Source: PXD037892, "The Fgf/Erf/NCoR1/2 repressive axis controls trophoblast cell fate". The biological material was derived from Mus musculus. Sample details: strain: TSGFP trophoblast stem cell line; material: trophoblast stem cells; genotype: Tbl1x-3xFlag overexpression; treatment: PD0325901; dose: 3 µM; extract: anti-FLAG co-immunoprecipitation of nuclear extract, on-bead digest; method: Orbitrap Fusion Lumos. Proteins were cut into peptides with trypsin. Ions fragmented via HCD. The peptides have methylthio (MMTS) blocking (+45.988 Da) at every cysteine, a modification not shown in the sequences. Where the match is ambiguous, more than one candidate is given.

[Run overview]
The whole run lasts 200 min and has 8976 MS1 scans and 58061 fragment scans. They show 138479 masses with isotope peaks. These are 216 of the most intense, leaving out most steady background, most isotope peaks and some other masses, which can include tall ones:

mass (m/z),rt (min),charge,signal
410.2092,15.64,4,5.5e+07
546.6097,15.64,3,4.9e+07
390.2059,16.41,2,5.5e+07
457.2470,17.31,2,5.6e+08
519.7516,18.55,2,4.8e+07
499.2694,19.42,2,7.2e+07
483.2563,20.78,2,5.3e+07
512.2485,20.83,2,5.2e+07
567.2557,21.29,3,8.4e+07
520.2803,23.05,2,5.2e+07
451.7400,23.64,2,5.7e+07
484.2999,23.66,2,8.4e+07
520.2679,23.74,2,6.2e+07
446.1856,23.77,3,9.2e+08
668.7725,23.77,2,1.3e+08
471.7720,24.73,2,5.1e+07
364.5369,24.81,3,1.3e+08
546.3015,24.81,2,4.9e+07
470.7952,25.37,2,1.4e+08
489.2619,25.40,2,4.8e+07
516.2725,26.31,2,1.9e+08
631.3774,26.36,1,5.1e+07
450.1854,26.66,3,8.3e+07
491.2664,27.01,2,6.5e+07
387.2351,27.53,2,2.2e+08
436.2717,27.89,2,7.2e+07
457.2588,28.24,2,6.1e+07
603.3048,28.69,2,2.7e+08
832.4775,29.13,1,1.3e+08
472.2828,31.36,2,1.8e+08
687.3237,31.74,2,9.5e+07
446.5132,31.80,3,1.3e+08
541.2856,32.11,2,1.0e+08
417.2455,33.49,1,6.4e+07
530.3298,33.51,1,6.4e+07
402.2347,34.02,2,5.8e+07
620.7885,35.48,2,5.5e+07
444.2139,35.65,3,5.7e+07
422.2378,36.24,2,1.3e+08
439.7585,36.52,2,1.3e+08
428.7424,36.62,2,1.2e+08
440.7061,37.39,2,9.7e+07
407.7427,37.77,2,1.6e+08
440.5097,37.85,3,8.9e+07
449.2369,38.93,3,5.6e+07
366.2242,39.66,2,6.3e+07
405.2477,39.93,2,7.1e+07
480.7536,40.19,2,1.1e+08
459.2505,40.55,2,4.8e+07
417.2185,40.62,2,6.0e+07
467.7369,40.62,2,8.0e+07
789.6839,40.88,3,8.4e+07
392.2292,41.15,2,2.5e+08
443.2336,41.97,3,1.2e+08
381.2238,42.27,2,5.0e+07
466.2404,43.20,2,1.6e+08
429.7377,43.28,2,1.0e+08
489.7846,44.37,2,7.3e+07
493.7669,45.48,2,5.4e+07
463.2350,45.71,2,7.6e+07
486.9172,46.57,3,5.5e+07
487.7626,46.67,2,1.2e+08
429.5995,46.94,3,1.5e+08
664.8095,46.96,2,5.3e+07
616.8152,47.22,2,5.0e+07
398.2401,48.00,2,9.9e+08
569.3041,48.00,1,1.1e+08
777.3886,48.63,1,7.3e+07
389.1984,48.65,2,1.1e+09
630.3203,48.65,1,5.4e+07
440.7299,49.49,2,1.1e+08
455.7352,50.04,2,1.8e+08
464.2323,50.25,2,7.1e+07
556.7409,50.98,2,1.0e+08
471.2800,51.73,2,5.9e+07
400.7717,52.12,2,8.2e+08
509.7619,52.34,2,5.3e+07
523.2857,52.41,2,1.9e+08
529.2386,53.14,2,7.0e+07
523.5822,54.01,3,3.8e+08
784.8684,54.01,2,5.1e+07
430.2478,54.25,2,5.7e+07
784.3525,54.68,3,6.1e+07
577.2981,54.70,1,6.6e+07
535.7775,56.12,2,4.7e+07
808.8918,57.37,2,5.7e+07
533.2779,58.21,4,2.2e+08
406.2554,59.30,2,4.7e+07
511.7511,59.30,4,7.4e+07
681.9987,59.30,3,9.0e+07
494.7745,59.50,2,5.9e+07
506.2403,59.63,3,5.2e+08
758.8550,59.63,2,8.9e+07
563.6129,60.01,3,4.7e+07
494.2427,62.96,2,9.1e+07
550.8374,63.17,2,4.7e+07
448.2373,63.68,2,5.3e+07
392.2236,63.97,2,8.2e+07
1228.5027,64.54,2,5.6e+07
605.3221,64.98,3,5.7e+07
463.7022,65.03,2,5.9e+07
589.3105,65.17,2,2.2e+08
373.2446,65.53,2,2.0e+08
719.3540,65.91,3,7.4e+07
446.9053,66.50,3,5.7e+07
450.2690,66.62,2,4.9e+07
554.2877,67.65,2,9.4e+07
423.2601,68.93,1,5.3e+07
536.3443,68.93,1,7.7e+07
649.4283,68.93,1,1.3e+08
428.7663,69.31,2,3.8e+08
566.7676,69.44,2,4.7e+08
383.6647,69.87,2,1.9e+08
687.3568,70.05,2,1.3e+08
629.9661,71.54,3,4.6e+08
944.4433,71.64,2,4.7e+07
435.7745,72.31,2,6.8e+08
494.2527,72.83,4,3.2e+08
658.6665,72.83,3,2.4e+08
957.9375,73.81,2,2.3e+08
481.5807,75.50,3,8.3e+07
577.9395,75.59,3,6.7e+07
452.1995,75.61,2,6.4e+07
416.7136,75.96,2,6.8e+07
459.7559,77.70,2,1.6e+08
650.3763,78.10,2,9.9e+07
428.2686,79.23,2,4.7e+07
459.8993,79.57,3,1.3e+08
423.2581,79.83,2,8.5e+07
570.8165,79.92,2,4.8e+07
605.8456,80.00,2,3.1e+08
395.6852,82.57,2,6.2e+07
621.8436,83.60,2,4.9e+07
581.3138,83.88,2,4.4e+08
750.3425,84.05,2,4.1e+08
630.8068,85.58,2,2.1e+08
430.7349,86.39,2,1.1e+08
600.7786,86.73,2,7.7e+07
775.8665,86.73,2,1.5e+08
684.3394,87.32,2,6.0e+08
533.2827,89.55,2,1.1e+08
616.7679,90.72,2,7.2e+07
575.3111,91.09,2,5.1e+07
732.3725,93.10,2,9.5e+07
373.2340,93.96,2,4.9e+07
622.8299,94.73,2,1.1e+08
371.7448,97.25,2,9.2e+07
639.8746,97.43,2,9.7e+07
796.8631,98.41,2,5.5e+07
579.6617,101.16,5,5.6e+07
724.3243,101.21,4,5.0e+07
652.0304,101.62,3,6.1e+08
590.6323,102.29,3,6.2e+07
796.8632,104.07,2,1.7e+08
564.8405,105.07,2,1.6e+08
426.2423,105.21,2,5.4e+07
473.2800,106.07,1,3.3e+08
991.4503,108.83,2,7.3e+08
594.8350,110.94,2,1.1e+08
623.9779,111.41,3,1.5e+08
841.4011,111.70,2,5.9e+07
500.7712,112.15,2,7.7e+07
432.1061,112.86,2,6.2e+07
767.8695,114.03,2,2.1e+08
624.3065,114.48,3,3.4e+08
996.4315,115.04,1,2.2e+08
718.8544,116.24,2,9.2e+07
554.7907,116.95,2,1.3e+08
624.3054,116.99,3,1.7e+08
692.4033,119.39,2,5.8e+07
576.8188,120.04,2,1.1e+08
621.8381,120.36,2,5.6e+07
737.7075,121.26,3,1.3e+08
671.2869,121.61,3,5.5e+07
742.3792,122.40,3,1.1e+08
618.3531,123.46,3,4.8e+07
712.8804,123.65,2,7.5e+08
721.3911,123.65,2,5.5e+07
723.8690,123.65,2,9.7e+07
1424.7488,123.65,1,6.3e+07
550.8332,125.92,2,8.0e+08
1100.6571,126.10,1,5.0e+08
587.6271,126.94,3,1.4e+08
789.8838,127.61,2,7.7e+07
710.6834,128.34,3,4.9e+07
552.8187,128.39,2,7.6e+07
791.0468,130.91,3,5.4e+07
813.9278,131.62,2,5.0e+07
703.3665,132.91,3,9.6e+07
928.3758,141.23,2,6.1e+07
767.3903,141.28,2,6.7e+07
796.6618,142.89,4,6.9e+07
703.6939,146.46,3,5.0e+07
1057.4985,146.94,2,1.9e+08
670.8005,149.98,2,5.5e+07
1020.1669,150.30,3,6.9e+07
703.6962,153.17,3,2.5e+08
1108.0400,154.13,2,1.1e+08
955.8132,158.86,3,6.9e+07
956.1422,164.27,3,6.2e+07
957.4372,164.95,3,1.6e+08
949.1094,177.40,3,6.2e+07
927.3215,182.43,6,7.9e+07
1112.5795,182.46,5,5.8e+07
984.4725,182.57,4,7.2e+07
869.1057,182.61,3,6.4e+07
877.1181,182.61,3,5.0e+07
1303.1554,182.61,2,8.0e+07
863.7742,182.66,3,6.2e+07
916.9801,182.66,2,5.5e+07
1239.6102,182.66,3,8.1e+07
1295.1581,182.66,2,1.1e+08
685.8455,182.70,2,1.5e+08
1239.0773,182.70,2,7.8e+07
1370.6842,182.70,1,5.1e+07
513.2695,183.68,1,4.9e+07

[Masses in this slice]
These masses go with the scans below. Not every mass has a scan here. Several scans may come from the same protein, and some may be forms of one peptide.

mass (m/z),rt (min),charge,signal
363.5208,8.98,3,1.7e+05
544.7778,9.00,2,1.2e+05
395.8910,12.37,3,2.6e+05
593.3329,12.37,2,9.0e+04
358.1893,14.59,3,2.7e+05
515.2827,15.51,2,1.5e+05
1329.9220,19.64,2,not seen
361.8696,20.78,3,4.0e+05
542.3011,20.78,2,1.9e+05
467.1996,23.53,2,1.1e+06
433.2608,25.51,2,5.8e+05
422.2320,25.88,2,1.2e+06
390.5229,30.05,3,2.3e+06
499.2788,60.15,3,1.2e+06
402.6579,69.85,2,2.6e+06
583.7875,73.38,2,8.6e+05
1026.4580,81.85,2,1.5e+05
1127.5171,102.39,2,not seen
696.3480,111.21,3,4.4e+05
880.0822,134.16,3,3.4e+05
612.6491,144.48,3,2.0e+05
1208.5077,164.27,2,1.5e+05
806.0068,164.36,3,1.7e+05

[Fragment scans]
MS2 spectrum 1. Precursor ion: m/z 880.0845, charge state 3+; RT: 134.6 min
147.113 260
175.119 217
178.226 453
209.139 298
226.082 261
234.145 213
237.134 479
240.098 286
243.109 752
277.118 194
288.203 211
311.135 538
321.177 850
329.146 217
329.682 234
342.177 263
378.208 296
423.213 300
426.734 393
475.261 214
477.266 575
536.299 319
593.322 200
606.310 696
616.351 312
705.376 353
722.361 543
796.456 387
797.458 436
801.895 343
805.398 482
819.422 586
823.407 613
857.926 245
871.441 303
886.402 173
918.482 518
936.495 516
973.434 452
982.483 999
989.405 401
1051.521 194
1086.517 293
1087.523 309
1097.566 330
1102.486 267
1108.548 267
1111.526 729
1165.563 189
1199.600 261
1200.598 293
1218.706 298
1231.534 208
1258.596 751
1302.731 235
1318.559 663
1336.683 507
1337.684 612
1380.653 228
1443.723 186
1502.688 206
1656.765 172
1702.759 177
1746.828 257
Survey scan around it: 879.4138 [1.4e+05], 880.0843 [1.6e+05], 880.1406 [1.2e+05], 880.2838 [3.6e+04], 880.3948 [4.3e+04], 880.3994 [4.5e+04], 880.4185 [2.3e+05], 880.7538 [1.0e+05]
Plausible peptides: {"HVWLGETIN[Deamidated]GGSQFEYNVEGVSSK": "secure, 99%"}
Assigned peaks: 147.113 (y1), 234.145 (y2), 321.177 (y3), 477.266 (y5), 606.310 (y6), 705.376 (y7), 819.422 (y8), 982.483 (y9), 1111.526 (y10), 1258.596 (y11), 1702.759 (y16), 237.134 (b2), 423.213 (b3), 536.299 (b4), 593.322 (b5), 722.361 (b6), 823.407 (b7), 936.495 (b8), 1051.521 (b9), 1108.548 (b10), 1165.563 (b11), 1380.653 (b13), 1656.765 (b15), 805.398 (b7-H2O), 918.482 (b8-H2O), 209.139 (a2), 277.118 (int FE)

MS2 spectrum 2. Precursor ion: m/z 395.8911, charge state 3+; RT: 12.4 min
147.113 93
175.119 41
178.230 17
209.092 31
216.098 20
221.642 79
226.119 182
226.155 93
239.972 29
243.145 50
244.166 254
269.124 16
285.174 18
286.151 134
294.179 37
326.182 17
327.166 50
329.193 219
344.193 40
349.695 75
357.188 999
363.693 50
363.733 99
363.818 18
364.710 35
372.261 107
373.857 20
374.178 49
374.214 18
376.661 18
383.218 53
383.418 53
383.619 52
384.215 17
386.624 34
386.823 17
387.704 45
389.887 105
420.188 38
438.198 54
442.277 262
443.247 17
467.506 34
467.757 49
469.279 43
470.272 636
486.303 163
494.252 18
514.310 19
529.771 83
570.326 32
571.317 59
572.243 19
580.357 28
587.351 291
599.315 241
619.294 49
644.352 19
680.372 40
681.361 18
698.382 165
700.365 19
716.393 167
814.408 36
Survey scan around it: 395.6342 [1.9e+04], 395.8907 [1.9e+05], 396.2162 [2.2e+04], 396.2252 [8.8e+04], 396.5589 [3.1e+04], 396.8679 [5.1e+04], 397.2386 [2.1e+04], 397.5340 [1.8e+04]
Plausible peptides: {"REAIETNKPK": "secure, 99%"}
Assigned peaks: 147.113 (y1), 244.166 (y2), 372.261 (y3), 486.303 (y4), 587.351 (y5), 294.179 (y5(2+)), 716.393 (y6), 286.151 (b2), 357.188 (b3), 470.272 (b4), 599.315 (b5), 700.365 (b6), 814.408 (b7), 226.155 (y2-H2O), 469.279 (y4-NH3), 570.326 (y5-NH3), 285.174 (y5-H2O(2+)), 698.382 (y6-H2O), 349.695 (y6-H2O(2+)), 269.124 (b2-NH3), 329.193 (a3), 442.277 (a4), 571.317 (a5), 389.887 (p-H2O(3+)), 216.098 (int TN), 243.145 (int NK), 326.182 (int TNK-H2O), 344.193 (int TNK)

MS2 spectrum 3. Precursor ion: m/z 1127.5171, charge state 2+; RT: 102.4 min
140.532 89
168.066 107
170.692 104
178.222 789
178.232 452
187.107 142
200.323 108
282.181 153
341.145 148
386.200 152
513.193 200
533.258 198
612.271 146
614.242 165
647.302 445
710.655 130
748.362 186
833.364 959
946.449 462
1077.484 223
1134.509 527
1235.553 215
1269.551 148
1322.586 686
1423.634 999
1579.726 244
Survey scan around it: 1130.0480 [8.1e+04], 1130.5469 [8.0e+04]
Plausible peptides: {"VSIDGSDGVTSTGMIGENEQEK as its M+1 isotope": "secure, 99%"}
Assigned peaks: 533.258 (y4), 647.302 (y5), 833.364 (y7), 946.449 (y8), 1077.484 (y9), 1134.509 (y10), 1235.553 (y11), 1322.586 (y12), 1423.634 (y13), 1579.726 (y15), 187.107 (b2), 386.200 (y3-H2O), 282.181 (b3-H2O)

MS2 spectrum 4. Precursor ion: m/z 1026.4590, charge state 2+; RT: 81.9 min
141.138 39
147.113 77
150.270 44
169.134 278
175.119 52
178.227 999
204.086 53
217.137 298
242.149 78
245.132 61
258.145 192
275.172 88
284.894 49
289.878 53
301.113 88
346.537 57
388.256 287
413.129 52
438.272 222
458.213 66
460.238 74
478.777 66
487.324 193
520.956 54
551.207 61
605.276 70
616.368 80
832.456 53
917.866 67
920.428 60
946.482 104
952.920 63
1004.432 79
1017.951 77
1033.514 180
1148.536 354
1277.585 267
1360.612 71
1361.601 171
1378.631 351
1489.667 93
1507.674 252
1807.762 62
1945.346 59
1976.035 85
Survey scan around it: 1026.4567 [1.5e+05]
Plausible peptides: {"LMDGQETEDSDSQEVLQK": "secure, 99%"}
Assigned peaks: 147.113 (y1), 275.172 (y2), 388.256 (y3), 487.324 (y4), 616.368 (y5), 946.482 (y8), 1033.514 (y9), 1148.536 (y10), 1277.585 (y11), 1378.631 (y12), 1507.674 (y13), 245.132 (b2), 258.145 (y2-NH3), 1360.612 (y12-H2O), 1361.601 (y12-NH3), 1489.667 (y13-H2O), 217.137 (a2), 1017.951 (p-NH3(2+)), 242.149 (int LQ), 301.113 (int DGQ)

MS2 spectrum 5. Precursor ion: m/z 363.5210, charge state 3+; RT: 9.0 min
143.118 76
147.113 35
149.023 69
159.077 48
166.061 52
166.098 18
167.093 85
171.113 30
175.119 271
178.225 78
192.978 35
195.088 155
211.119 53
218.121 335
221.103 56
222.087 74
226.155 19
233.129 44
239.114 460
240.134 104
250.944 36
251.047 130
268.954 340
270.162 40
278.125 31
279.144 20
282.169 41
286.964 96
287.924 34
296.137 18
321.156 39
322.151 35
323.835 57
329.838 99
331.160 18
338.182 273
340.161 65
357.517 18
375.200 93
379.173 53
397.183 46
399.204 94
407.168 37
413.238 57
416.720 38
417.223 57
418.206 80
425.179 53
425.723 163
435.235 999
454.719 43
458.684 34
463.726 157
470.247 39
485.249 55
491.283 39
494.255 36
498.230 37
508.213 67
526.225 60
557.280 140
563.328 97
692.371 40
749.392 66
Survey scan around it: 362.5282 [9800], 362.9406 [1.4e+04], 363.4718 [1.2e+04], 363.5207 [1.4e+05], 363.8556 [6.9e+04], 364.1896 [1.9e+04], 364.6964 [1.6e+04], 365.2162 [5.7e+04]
Plausible peptides: {"THTGEKPYR": "secure, 99%"}
Assigned peaks: 175.119 (y1), 338.182 (y2), 435.235 (y3), 218.121 (y3(2+)), 563.328 (y4), 282.169 (y4(2+)), 692.371 (y5), 749.392 (y6), 375.200 (y6(2+)), 425.723 (y7(2+)), 494.255 (y8(2+)), 329.838 (y8(3+)), 239.114 (b2), 340.161 (b3), 397.183 (b4), 526.225 (b5), 321.156 (y2-NH3), 417.223 (y3-H2O), 418.206 (y3-NH3), 416.720 (y7-H2O(2+)), 485.249 (y8-H2O(2+)), 221.103 (b2-H2O), 322.151 (b3-H2O), 379.173 (b4-H2O), 508.213 (b5-H2O), 211.119 (a2), 498.230 (a5), 357.517 (p-H2O(3+)), 159.077 (int TG), 226.155 (int KP), 278.125 (int HTG-H2O), 296.137 (int HTG), 425.179 (int HTGE)

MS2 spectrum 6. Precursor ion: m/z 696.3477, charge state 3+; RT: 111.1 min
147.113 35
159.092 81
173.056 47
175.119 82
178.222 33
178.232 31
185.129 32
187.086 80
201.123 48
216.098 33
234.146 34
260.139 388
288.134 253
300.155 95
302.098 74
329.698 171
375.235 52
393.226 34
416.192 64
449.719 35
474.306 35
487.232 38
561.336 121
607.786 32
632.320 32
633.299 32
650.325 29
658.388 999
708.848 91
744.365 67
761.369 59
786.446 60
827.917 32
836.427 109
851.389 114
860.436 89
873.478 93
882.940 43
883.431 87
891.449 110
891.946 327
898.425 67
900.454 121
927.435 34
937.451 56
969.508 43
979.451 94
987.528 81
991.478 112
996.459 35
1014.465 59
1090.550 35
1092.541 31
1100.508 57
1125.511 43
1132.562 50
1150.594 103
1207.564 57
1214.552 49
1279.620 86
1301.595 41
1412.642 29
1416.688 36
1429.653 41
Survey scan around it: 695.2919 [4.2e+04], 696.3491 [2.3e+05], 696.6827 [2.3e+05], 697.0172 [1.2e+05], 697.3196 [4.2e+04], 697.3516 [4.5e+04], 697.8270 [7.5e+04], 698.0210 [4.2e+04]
Plausible peptides: {"TWQALAHEYNSQPSVSLR": "secure, 99%"}
Assigned peaks: 175.119 (y1), 375.235 (y3), 474.306 (y4), 561.336 (y5), 658.388 (y6), 329.698 (y6(2+)), 786.446 (y7), 873.478 (y8), 987.528 (y9), 1150.594 (y10), 1279.620 (y11), 1416.688 (y12), 708.848 (y12(2+)), 744.365 (y13(2+)), 836.427 (y15(2+)), 900.454 (y16(2+)), 288.134 (b2), 416.192 (b3), 487.232 (b4), 937.451 (b8), 1100.508 (b9), 1214.552 (b10), 607.786 (b10(2+)), 1301.595 (b11), 1429.653 (b12), 969.508 (y9-H2O), 1132.562 (y10-H2O), 827.917 (y15-NH3(2+)), 891.449 (y16-H2O(2+)), 891.946 (y16-NH3(2+)), 260.139 (a2), 185.129 (int AL), 201.123 (int SL), 216.098 (int SQ), 393.226 (int ALAH), 159.092 (imm. W)

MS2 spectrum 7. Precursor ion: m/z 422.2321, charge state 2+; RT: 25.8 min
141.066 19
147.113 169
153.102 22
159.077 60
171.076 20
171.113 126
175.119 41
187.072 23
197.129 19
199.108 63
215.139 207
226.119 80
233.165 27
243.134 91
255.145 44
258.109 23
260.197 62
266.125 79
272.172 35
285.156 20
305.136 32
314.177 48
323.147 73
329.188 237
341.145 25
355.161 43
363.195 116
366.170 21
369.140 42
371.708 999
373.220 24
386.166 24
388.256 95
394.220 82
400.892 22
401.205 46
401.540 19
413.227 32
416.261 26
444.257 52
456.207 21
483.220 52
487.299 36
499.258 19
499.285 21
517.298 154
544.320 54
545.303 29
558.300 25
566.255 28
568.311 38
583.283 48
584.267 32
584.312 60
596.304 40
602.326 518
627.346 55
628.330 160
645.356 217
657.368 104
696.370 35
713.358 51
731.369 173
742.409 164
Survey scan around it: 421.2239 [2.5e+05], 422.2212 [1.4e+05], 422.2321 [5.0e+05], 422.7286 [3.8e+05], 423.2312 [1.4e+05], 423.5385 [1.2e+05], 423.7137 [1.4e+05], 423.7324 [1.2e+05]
Plausible peptides: {"TPQEGALK": "secure, 99%"}
Assigned peaks: 147.113 (y1), 260.197 (y2), 388.256 (y4), 517.298 (y5), 645.356 (y6), 742.409 (y7), 371.708 (y7(2+)), 199.108 (b2), 456.207 (b4), 584.267 (b6), 499.285 (y5-H2O), 627.346 (y6-H2O), 628.330 (y6-NH3), 314.177 (y6-H2O(2+)), 363.195 (y7-NH3(2+)), 566.255 (b6-H2O), 171.113 (a2), 413.227 (p-H2O(2+)), 159.077 (int EG-CO), 187.072 (int EG), 226.119 (int PQ), 258.109 (int QE), 355.161 (int PQE), 386.166 (int QEGA), 483.220 (int PQEGA), 596.304 (int PQEGAL)
Another precursor seems to contribute: LEGTATPR, charge 2, m/z 422.73; its peaks: 175.119 (y1), 243.134 (b2), 272.172 (y2), 373.220 (y3), 401.205 (b4), 444.257 (y4), 545.303 (y5), 602.326 (y6), 731.369 (y7)

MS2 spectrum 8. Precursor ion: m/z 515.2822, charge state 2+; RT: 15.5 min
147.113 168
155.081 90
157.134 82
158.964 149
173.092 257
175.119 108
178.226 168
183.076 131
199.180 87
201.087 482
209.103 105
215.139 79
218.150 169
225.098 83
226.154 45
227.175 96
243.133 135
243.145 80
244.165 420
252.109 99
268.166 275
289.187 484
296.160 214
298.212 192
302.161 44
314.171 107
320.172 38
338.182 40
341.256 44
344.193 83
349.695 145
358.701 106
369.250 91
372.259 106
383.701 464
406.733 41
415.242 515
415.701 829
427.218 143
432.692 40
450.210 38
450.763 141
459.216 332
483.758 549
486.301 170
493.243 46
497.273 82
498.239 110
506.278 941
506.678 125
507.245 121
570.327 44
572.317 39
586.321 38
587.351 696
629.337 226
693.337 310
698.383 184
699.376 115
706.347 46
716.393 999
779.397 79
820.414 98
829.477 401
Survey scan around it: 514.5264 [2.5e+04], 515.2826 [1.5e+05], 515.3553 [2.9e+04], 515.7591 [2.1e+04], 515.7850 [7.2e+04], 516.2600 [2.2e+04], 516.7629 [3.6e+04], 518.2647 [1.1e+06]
Against scan 2, the neutral mass is about 156.10 Da lighter. Recurring here: scan 2's y1, y2, y3, y4, y5 and y6. Moved by the same mass: scan 2's b3 to 201.087 (b2 here), b4 to 314.171 (b3 here).
Plausible peptides: {"EAIETNKPK": "secure, 99%"}
Assigned peaks: 147.113 (y1), 244.165 (y2), 372.259 (y3), 486.301 (y4), 587.351 (y5), 716.393 (y6), 358.701 (y6(2+)), 829.477 (y7), 415.242 (y7(2+)), 450.763 (y8(2+)), 201.087 (b2), 314.171 (b3), 226.154 (y2-H2O), 570.327 (y5-NH3), 698.383 (y6-H2O), 349.695 (y6-H2O(2+)), 406.733 (y7-NH3(2+)), 183.076 (b2-H2O), 296.160 (b3-H2O), 173.092 (a2), 506.278 (p-H2O(2+)), 215.139 (int IE-CO), 243.133 (int IE), 243.145 (int NK), 344.193 (int TNK)

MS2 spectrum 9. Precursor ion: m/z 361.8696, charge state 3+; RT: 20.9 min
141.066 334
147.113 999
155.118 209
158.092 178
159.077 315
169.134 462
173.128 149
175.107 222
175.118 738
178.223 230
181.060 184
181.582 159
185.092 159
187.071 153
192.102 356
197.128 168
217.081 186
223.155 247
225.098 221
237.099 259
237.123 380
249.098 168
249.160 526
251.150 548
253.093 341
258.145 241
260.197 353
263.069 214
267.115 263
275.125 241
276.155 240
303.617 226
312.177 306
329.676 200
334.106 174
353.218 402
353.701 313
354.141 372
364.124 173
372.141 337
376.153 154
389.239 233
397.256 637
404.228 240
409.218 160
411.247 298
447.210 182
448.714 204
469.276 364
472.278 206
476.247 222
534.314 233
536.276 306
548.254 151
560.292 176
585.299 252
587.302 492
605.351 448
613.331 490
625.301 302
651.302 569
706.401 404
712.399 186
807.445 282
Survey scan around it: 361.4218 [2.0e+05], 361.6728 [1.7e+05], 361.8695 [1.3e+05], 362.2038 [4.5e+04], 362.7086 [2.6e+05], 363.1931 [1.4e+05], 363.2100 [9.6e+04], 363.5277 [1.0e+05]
Plausible peptides: {"LYTTAHHLK": "secure, 99%"}
Assigned peaks: 147.113 (y1), 260.197 (y2), 397.256 (y3), 534.314 (y4), 605.351 (y5), 706.401 (y6), 353.701 (y6(2+)), 807.445 (y7), 404.228 (y7(2+)), 249.160 (a2), 447.210 (int TAHH)

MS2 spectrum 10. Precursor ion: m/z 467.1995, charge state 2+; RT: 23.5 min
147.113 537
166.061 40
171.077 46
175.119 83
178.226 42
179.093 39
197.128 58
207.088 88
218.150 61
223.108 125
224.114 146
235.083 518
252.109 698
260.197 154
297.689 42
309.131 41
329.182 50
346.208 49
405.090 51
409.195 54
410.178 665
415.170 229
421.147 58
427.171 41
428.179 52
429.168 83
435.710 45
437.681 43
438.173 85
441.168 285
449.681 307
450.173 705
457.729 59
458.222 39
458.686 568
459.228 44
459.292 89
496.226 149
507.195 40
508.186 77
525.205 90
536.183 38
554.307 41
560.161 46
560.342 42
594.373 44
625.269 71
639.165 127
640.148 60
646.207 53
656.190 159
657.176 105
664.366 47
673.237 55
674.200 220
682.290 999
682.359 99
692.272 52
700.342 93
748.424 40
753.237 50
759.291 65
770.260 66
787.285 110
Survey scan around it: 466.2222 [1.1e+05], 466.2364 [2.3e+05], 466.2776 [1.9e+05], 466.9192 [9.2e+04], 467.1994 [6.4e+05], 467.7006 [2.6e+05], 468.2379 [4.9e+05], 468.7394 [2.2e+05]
Plausible peptides: {"HNGTVECK": "favoured, 70%", "something unlisted": "outside chance, 30%"}
Assigned peaks: 147.113 (y1), 625.269 (y5), 682.290 (y6), 252.109 (b2), 309.131 (b3), 410.178 (b4), 787.285 (b7), 507.195 (y4-NH3), 235.083 (b2-NH3), 770.260 (b7-NH3), 224.114 (a2), 759.291 (a7), 458.686 (p-NH3(2+))

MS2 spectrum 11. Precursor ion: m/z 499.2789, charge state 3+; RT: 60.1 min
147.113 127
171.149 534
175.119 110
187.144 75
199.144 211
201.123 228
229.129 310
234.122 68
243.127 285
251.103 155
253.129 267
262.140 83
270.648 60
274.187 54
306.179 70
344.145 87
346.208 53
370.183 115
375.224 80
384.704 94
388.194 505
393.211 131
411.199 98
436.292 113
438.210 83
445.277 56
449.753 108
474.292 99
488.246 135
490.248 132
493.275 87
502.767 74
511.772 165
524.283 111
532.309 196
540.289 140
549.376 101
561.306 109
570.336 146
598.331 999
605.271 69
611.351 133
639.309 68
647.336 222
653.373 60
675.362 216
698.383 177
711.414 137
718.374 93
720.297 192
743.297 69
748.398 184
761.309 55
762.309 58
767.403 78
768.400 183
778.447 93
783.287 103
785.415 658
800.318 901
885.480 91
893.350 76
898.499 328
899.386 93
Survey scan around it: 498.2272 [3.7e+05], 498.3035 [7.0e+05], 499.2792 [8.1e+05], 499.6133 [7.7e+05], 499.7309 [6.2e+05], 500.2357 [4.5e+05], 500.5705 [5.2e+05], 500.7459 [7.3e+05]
Plausible peptides: {"RSGSPLLSSHVLDK": "secure, 99%"}
Assigned peaks: 147.113 (y1), 262.140 (y2), 375.224 (y3), 474.292 (y4), 611.351 (y5), 306.179 (y5(2+)), 698.383 (y6), 785.415 (y7), 393.211 (y7(2+)), 898.499 (y8), 449.753 (y8(2+)), 388.194 (b4), 243.127 (b5(2+)), 598.331 (b6), 711.414 (b7), 885.480 (b9), 511.772 (b10(2+)), 561.306 (b11(2+)), 675.362 (b13(2+)), 767.403 (y7-H2O), 370.183 (b4-H2O), 234.122 (b5-H2O(2+)), 502.767 (b10-H2O(2+)), 570.336 (a6), 493.275 (p-H2O(3+)), 201.123 (int LS), 411.199 (int SSHV)
Another precursor seems to contribute: DIDIHEVR, charge 2, m/z 498.76; its peaks: 175.119 (y1), 274.187 (y2), 344.145 (b3), 540.289 (y4), 653.373 (y5), 768.400 (y6)

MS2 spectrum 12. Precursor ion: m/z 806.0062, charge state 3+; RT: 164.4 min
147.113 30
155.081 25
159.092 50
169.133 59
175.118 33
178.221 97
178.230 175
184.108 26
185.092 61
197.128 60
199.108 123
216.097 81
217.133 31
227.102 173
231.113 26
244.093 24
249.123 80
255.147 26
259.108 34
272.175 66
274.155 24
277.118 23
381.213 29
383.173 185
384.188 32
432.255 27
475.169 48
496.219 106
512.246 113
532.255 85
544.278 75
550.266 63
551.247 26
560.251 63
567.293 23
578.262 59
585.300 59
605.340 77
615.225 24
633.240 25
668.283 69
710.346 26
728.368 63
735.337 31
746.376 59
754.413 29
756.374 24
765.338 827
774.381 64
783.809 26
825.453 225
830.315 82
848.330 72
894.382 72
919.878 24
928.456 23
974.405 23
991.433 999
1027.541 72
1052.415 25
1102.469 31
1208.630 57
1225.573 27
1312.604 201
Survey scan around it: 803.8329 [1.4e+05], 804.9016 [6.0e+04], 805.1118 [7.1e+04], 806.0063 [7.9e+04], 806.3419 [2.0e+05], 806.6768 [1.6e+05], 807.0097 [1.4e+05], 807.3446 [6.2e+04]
Plausible peptides: {"EFGPFPVCEGTSQPEPSCSAVR": "secure, 99%"}
Assigned peaks: 175.118 (y1), 432.255 (y4), 668.283 (y6), 765.338 (y7), 383.173 (y7(2+)), 894.382 (y8), 991.433 (y9), 496.219 (y9(2+)), 560.251 (y10(2+)), 919.878 (y17(2+)), 277.118 (b2), 578.262 (b5), 774.381 (b7), 1052.415 (b9), 974.405 (y9-NH3), 1102.469 (y10-NH3), 551.247 (y10-H2O(2+)), 259.108 (b2-H2O), 756.374 (b7-H2O), 249.123 (a2), 550.266 (a5), 155.081 (int GP), 169.133 (int PV-CO), 185.092 (int PS), 197.128 (int PV), 199.108 (int PE-CO), 216.097 (int SQ), 227.102 (int PE), 475.169 (int PVCE), 633.240 (int PVCEGT)

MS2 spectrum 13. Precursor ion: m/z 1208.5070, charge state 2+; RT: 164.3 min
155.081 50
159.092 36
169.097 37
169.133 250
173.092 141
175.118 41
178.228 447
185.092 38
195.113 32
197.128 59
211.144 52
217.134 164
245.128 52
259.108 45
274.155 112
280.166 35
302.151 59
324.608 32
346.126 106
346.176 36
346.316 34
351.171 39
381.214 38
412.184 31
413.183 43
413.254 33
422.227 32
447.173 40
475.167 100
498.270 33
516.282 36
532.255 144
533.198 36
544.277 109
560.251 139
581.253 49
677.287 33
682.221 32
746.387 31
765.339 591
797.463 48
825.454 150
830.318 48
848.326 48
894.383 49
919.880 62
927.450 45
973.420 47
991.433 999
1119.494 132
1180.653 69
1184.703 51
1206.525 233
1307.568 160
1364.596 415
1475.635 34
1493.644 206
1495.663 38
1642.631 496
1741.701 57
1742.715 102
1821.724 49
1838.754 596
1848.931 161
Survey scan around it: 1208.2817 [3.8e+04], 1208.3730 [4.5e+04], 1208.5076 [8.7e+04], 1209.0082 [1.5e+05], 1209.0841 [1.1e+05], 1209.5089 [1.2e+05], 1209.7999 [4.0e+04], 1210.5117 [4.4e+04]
The same neutral mass as scan 12, at another charge and at about the same time. Shared peaks include scan 12's y1, y7, y8, y9 and y17(2+).
Plausible peptides: {"EFGPFPVCEGTSQPEPSCSAVR": "secure, 99%"}
Assigned peaks: 175.118 (y1), 581.253 (y5), 765.339 (y7), 894.383 (y8), 991.433 (y9), 1119.494 (y10), 1206.525 (y11), 1307.568 (y12), 1364.596 (y13), 1493.644 (y14), 1642.631 (y15), 1741.701 (y16), 1838.754 (y17), 919.880 (y17(2+)), 973.420 (y9-H2O), 1475.635 (y14-H2O), 1821.724 (y17-NH3), 259.108 (b2-H2O), 413.183 (b4-H2O), 560.251 (b5-H2O), 155.081 (int GP), 169.133 (int PV-CO), 185.092 (int PS), 197.128 (int PV), 217.134 (int PF-CO), 245.128 (int PF), 302.151 (int FGP), 346.126 (int PVC), 475.167 (int PVCE), 1742.715 (y16+i)

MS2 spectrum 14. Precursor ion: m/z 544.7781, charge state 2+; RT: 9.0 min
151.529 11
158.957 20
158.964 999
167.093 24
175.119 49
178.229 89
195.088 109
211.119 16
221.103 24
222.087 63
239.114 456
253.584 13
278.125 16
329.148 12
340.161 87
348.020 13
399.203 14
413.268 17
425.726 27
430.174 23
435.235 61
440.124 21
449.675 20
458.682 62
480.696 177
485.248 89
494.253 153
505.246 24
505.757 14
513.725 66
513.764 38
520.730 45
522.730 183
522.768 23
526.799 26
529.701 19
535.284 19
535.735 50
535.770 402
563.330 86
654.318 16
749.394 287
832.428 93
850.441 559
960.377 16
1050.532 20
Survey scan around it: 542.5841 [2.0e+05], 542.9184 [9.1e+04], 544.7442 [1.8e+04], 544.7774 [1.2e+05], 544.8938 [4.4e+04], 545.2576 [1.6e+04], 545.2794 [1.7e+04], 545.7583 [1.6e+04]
Same neutral mass as scan 5, in a different charge state and at about the same time. Shared peaks include that scan's b2, b3, y1, y3, y4, y6, y7(2+) and y8(2+).
Plausible peptides: {"THTGEKPYR": "secure, 99%"}
Assigned peaks: 175.119 (y1), 435.235 (y3), 563.330 (y4), 749.394 (y6), 850.441 (y7), 425.726 (y7(2+)), 494.253 (y8(2+)), 239.114 (b2), 340.161 (b3), 654.318 (b6), 832.428 (y7-H2O), 485.248 (y8-H2O(2+)), 221.103 (b2-H2O), 211.119 (a2), 535.770 (p-H2O(2+))

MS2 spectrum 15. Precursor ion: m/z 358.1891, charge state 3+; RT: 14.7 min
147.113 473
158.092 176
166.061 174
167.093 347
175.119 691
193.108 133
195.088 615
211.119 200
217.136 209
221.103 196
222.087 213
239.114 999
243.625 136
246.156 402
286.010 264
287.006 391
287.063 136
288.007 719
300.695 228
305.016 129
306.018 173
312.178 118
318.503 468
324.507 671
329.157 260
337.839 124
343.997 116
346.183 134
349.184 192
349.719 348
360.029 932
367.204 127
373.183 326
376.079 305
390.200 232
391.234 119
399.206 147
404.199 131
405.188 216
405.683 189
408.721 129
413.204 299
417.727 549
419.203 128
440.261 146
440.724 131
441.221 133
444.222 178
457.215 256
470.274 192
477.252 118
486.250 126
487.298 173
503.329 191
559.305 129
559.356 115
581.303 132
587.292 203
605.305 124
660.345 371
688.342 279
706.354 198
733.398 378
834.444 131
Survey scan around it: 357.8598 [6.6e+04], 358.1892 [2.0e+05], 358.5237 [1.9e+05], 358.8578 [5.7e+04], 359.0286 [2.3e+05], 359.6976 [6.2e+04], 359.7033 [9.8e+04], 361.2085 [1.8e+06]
Plausible peptides: {"THTGERPFK": "secure, 99%"}
Assigned peaks: 147.113 (y1), 391.234 (y3), 733.398 (y6), 367.204 (y6(2+)), 834.444 (y7), 417.727 (y7(2+)), 324.507 (y8(3+)), 239.114 (b2), 408.721 (y7-H2O(2+)), 477.252 (y8-H2O(2+)), 221.103 (b2-H2O), 211.119 (a2), 444.222 (int TGER)

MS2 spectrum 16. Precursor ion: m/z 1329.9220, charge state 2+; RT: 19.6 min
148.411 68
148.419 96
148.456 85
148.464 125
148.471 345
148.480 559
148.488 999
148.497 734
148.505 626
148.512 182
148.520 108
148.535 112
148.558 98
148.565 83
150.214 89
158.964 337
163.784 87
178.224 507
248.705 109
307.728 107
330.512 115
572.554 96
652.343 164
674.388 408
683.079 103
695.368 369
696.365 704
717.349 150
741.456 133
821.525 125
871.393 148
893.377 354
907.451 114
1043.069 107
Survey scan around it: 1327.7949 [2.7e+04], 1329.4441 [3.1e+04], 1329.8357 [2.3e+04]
Plausible peptides: none found

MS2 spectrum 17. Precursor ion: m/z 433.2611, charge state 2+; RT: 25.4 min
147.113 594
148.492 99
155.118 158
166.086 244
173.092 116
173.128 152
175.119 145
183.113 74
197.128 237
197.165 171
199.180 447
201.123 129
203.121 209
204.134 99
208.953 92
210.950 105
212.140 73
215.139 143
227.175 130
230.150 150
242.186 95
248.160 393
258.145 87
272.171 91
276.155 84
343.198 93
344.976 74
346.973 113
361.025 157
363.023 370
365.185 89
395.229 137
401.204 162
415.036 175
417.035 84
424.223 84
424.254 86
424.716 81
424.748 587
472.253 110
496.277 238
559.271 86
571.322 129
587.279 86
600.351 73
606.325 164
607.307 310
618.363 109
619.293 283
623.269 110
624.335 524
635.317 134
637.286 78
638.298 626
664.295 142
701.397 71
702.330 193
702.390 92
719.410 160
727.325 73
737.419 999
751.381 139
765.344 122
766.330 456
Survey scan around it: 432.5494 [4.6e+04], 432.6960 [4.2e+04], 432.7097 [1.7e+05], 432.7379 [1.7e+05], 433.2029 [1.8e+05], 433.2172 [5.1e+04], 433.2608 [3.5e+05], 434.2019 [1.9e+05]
Plausible peptides: {"KLQTFTK": "secure, 99%"}
Assigned peaks: 147.113 (y1), 248.160 (y2), 395.229 (y3), 496.277 (y4), 624.335 (y5), 737.419 (y6), 242.186 (b2), 618.363 (b5), 719.410 (b6), 230.150 (y2-H2O), 606.325 (y5-H2O), 607.307 (y5-NH3), 600.351 (b5-H2O), 701.397 (b6-H2O), 424.254 (p-H2O(2+)), 424.748 (p-NH3(2+)), 343.198 (int LQT)

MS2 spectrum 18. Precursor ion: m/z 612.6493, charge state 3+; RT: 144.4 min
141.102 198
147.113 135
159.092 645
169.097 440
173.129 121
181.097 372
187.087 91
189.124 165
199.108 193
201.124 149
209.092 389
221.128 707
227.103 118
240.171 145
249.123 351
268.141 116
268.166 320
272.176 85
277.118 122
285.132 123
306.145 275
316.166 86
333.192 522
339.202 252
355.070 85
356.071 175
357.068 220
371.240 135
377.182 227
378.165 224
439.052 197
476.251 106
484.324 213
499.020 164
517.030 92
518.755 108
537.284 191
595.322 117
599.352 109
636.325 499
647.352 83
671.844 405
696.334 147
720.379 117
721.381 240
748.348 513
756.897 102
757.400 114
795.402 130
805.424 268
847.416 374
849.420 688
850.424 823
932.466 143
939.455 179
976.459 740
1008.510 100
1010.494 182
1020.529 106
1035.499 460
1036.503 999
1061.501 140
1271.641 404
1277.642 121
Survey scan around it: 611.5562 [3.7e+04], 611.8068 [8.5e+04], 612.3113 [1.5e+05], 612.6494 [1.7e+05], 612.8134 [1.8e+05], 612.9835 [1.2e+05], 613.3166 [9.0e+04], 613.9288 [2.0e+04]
Plausible peptides: {"EPPAVAPIEHVFTDWK": "secure, 99%"}
Assigned peaks: 147.113 (y1), 333.192 (y2), 696.334 (y5), 795.402 (y6), 932.466 (y7), 1061.501 (y8), 1271.641 (y10), 636.325 (y10(2+)), 671.844 (y11(2+)), 721.381 (y12(2+)), 756.897 (y13(2+)), 805.424 (y14(2+)), 537.284 (y14(3+)), 227.103 (b2), 316.166 (y2-NH3), 209.092 (b2-H2O), 306.145 (b3-H2O), 377.182 (b4-H2O), 476.251 (b5-H2O), 199.108 (a2), 268.166 (int PAV), 339.202 (int PAVA), 159.092 (imm. W), 757.400 (y13(2+)+i)

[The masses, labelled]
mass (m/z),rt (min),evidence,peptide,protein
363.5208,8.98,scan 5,THTGEKPYR,Znf143 (or a close relative)
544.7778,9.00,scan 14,THTGEKPYR,Znf143 (or a close relative)
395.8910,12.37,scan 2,REAIETNKPK,Utp14b
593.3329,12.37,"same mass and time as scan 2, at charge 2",REAIETNKPK,Utp14b
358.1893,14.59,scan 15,THTGERPFK,Znf143 (or a close relative)
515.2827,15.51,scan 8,EAIETNKPK,Utp14b
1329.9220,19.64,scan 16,not assigned,-
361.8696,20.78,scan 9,LYTTAHHLK,Znf143 (or a close relative)
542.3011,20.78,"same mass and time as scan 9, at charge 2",LYTTAHHLK,Znf143 (or a close relative)
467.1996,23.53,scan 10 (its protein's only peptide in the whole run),HNGTVECK (uncertain),"Kit, if the peptide is right (rests on one peptide)"
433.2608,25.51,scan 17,KLQTFTK,Msantd3
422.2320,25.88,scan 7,TPQEGALK,Msantd3
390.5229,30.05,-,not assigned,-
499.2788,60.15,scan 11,RSGSPLLSSHVLDK,Msantd3
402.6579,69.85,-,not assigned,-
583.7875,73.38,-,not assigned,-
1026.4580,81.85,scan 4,LMDGQETEDSDSQEVLQK,Utp14b
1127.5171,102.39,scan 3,VSIDGSDGVTSTGMIGENEQEK as its M+1 isotope,Znf143
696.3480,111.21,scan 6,TWQALAHEYNSQPSVSLR,Msantd3
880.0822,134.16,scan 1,HVWLGETIN[Deamidated]GGSQFEYNVEGVSSK,Col1a2
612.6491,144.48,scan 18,EPPAVAPIEHVFTDWK,Utp14b
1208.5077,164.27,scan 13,EFGPFPVCEGTSQPEPSCSAVR,Msantd3
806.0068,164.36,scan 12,EFGPFPVCEGTSQPEPSCSAVR,Msantd3

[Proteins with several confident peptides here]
- Scans 2, 4, 8 and 18: 4 peptides of U3 small nucleolar RNA-associated protein 14 homolog B (Utp14b, Q6EJB6). These scans cover residues 163-178, 434-451 and 597-606 of its 756 residues.
- Scans 3, 5, 9, 14 and 15: 4 peptides of Zinc finger protein 143 (Znf143, O70230). These scans cover residues 191-212, 247-255, 290-298 and 320-328 of its 638 residues. 3 of the peptides could also come from a close relative.
- Scans 6, 7, 11, 12, 13 and 17: 5 peptides of Myb/SANT-like DNA-binding domain-containing protein 3 (Msantd3, Q9CR78). These scans cover residues 48-65, 95-108, 155-176, 187-194 and 254-260 of its 275 residues.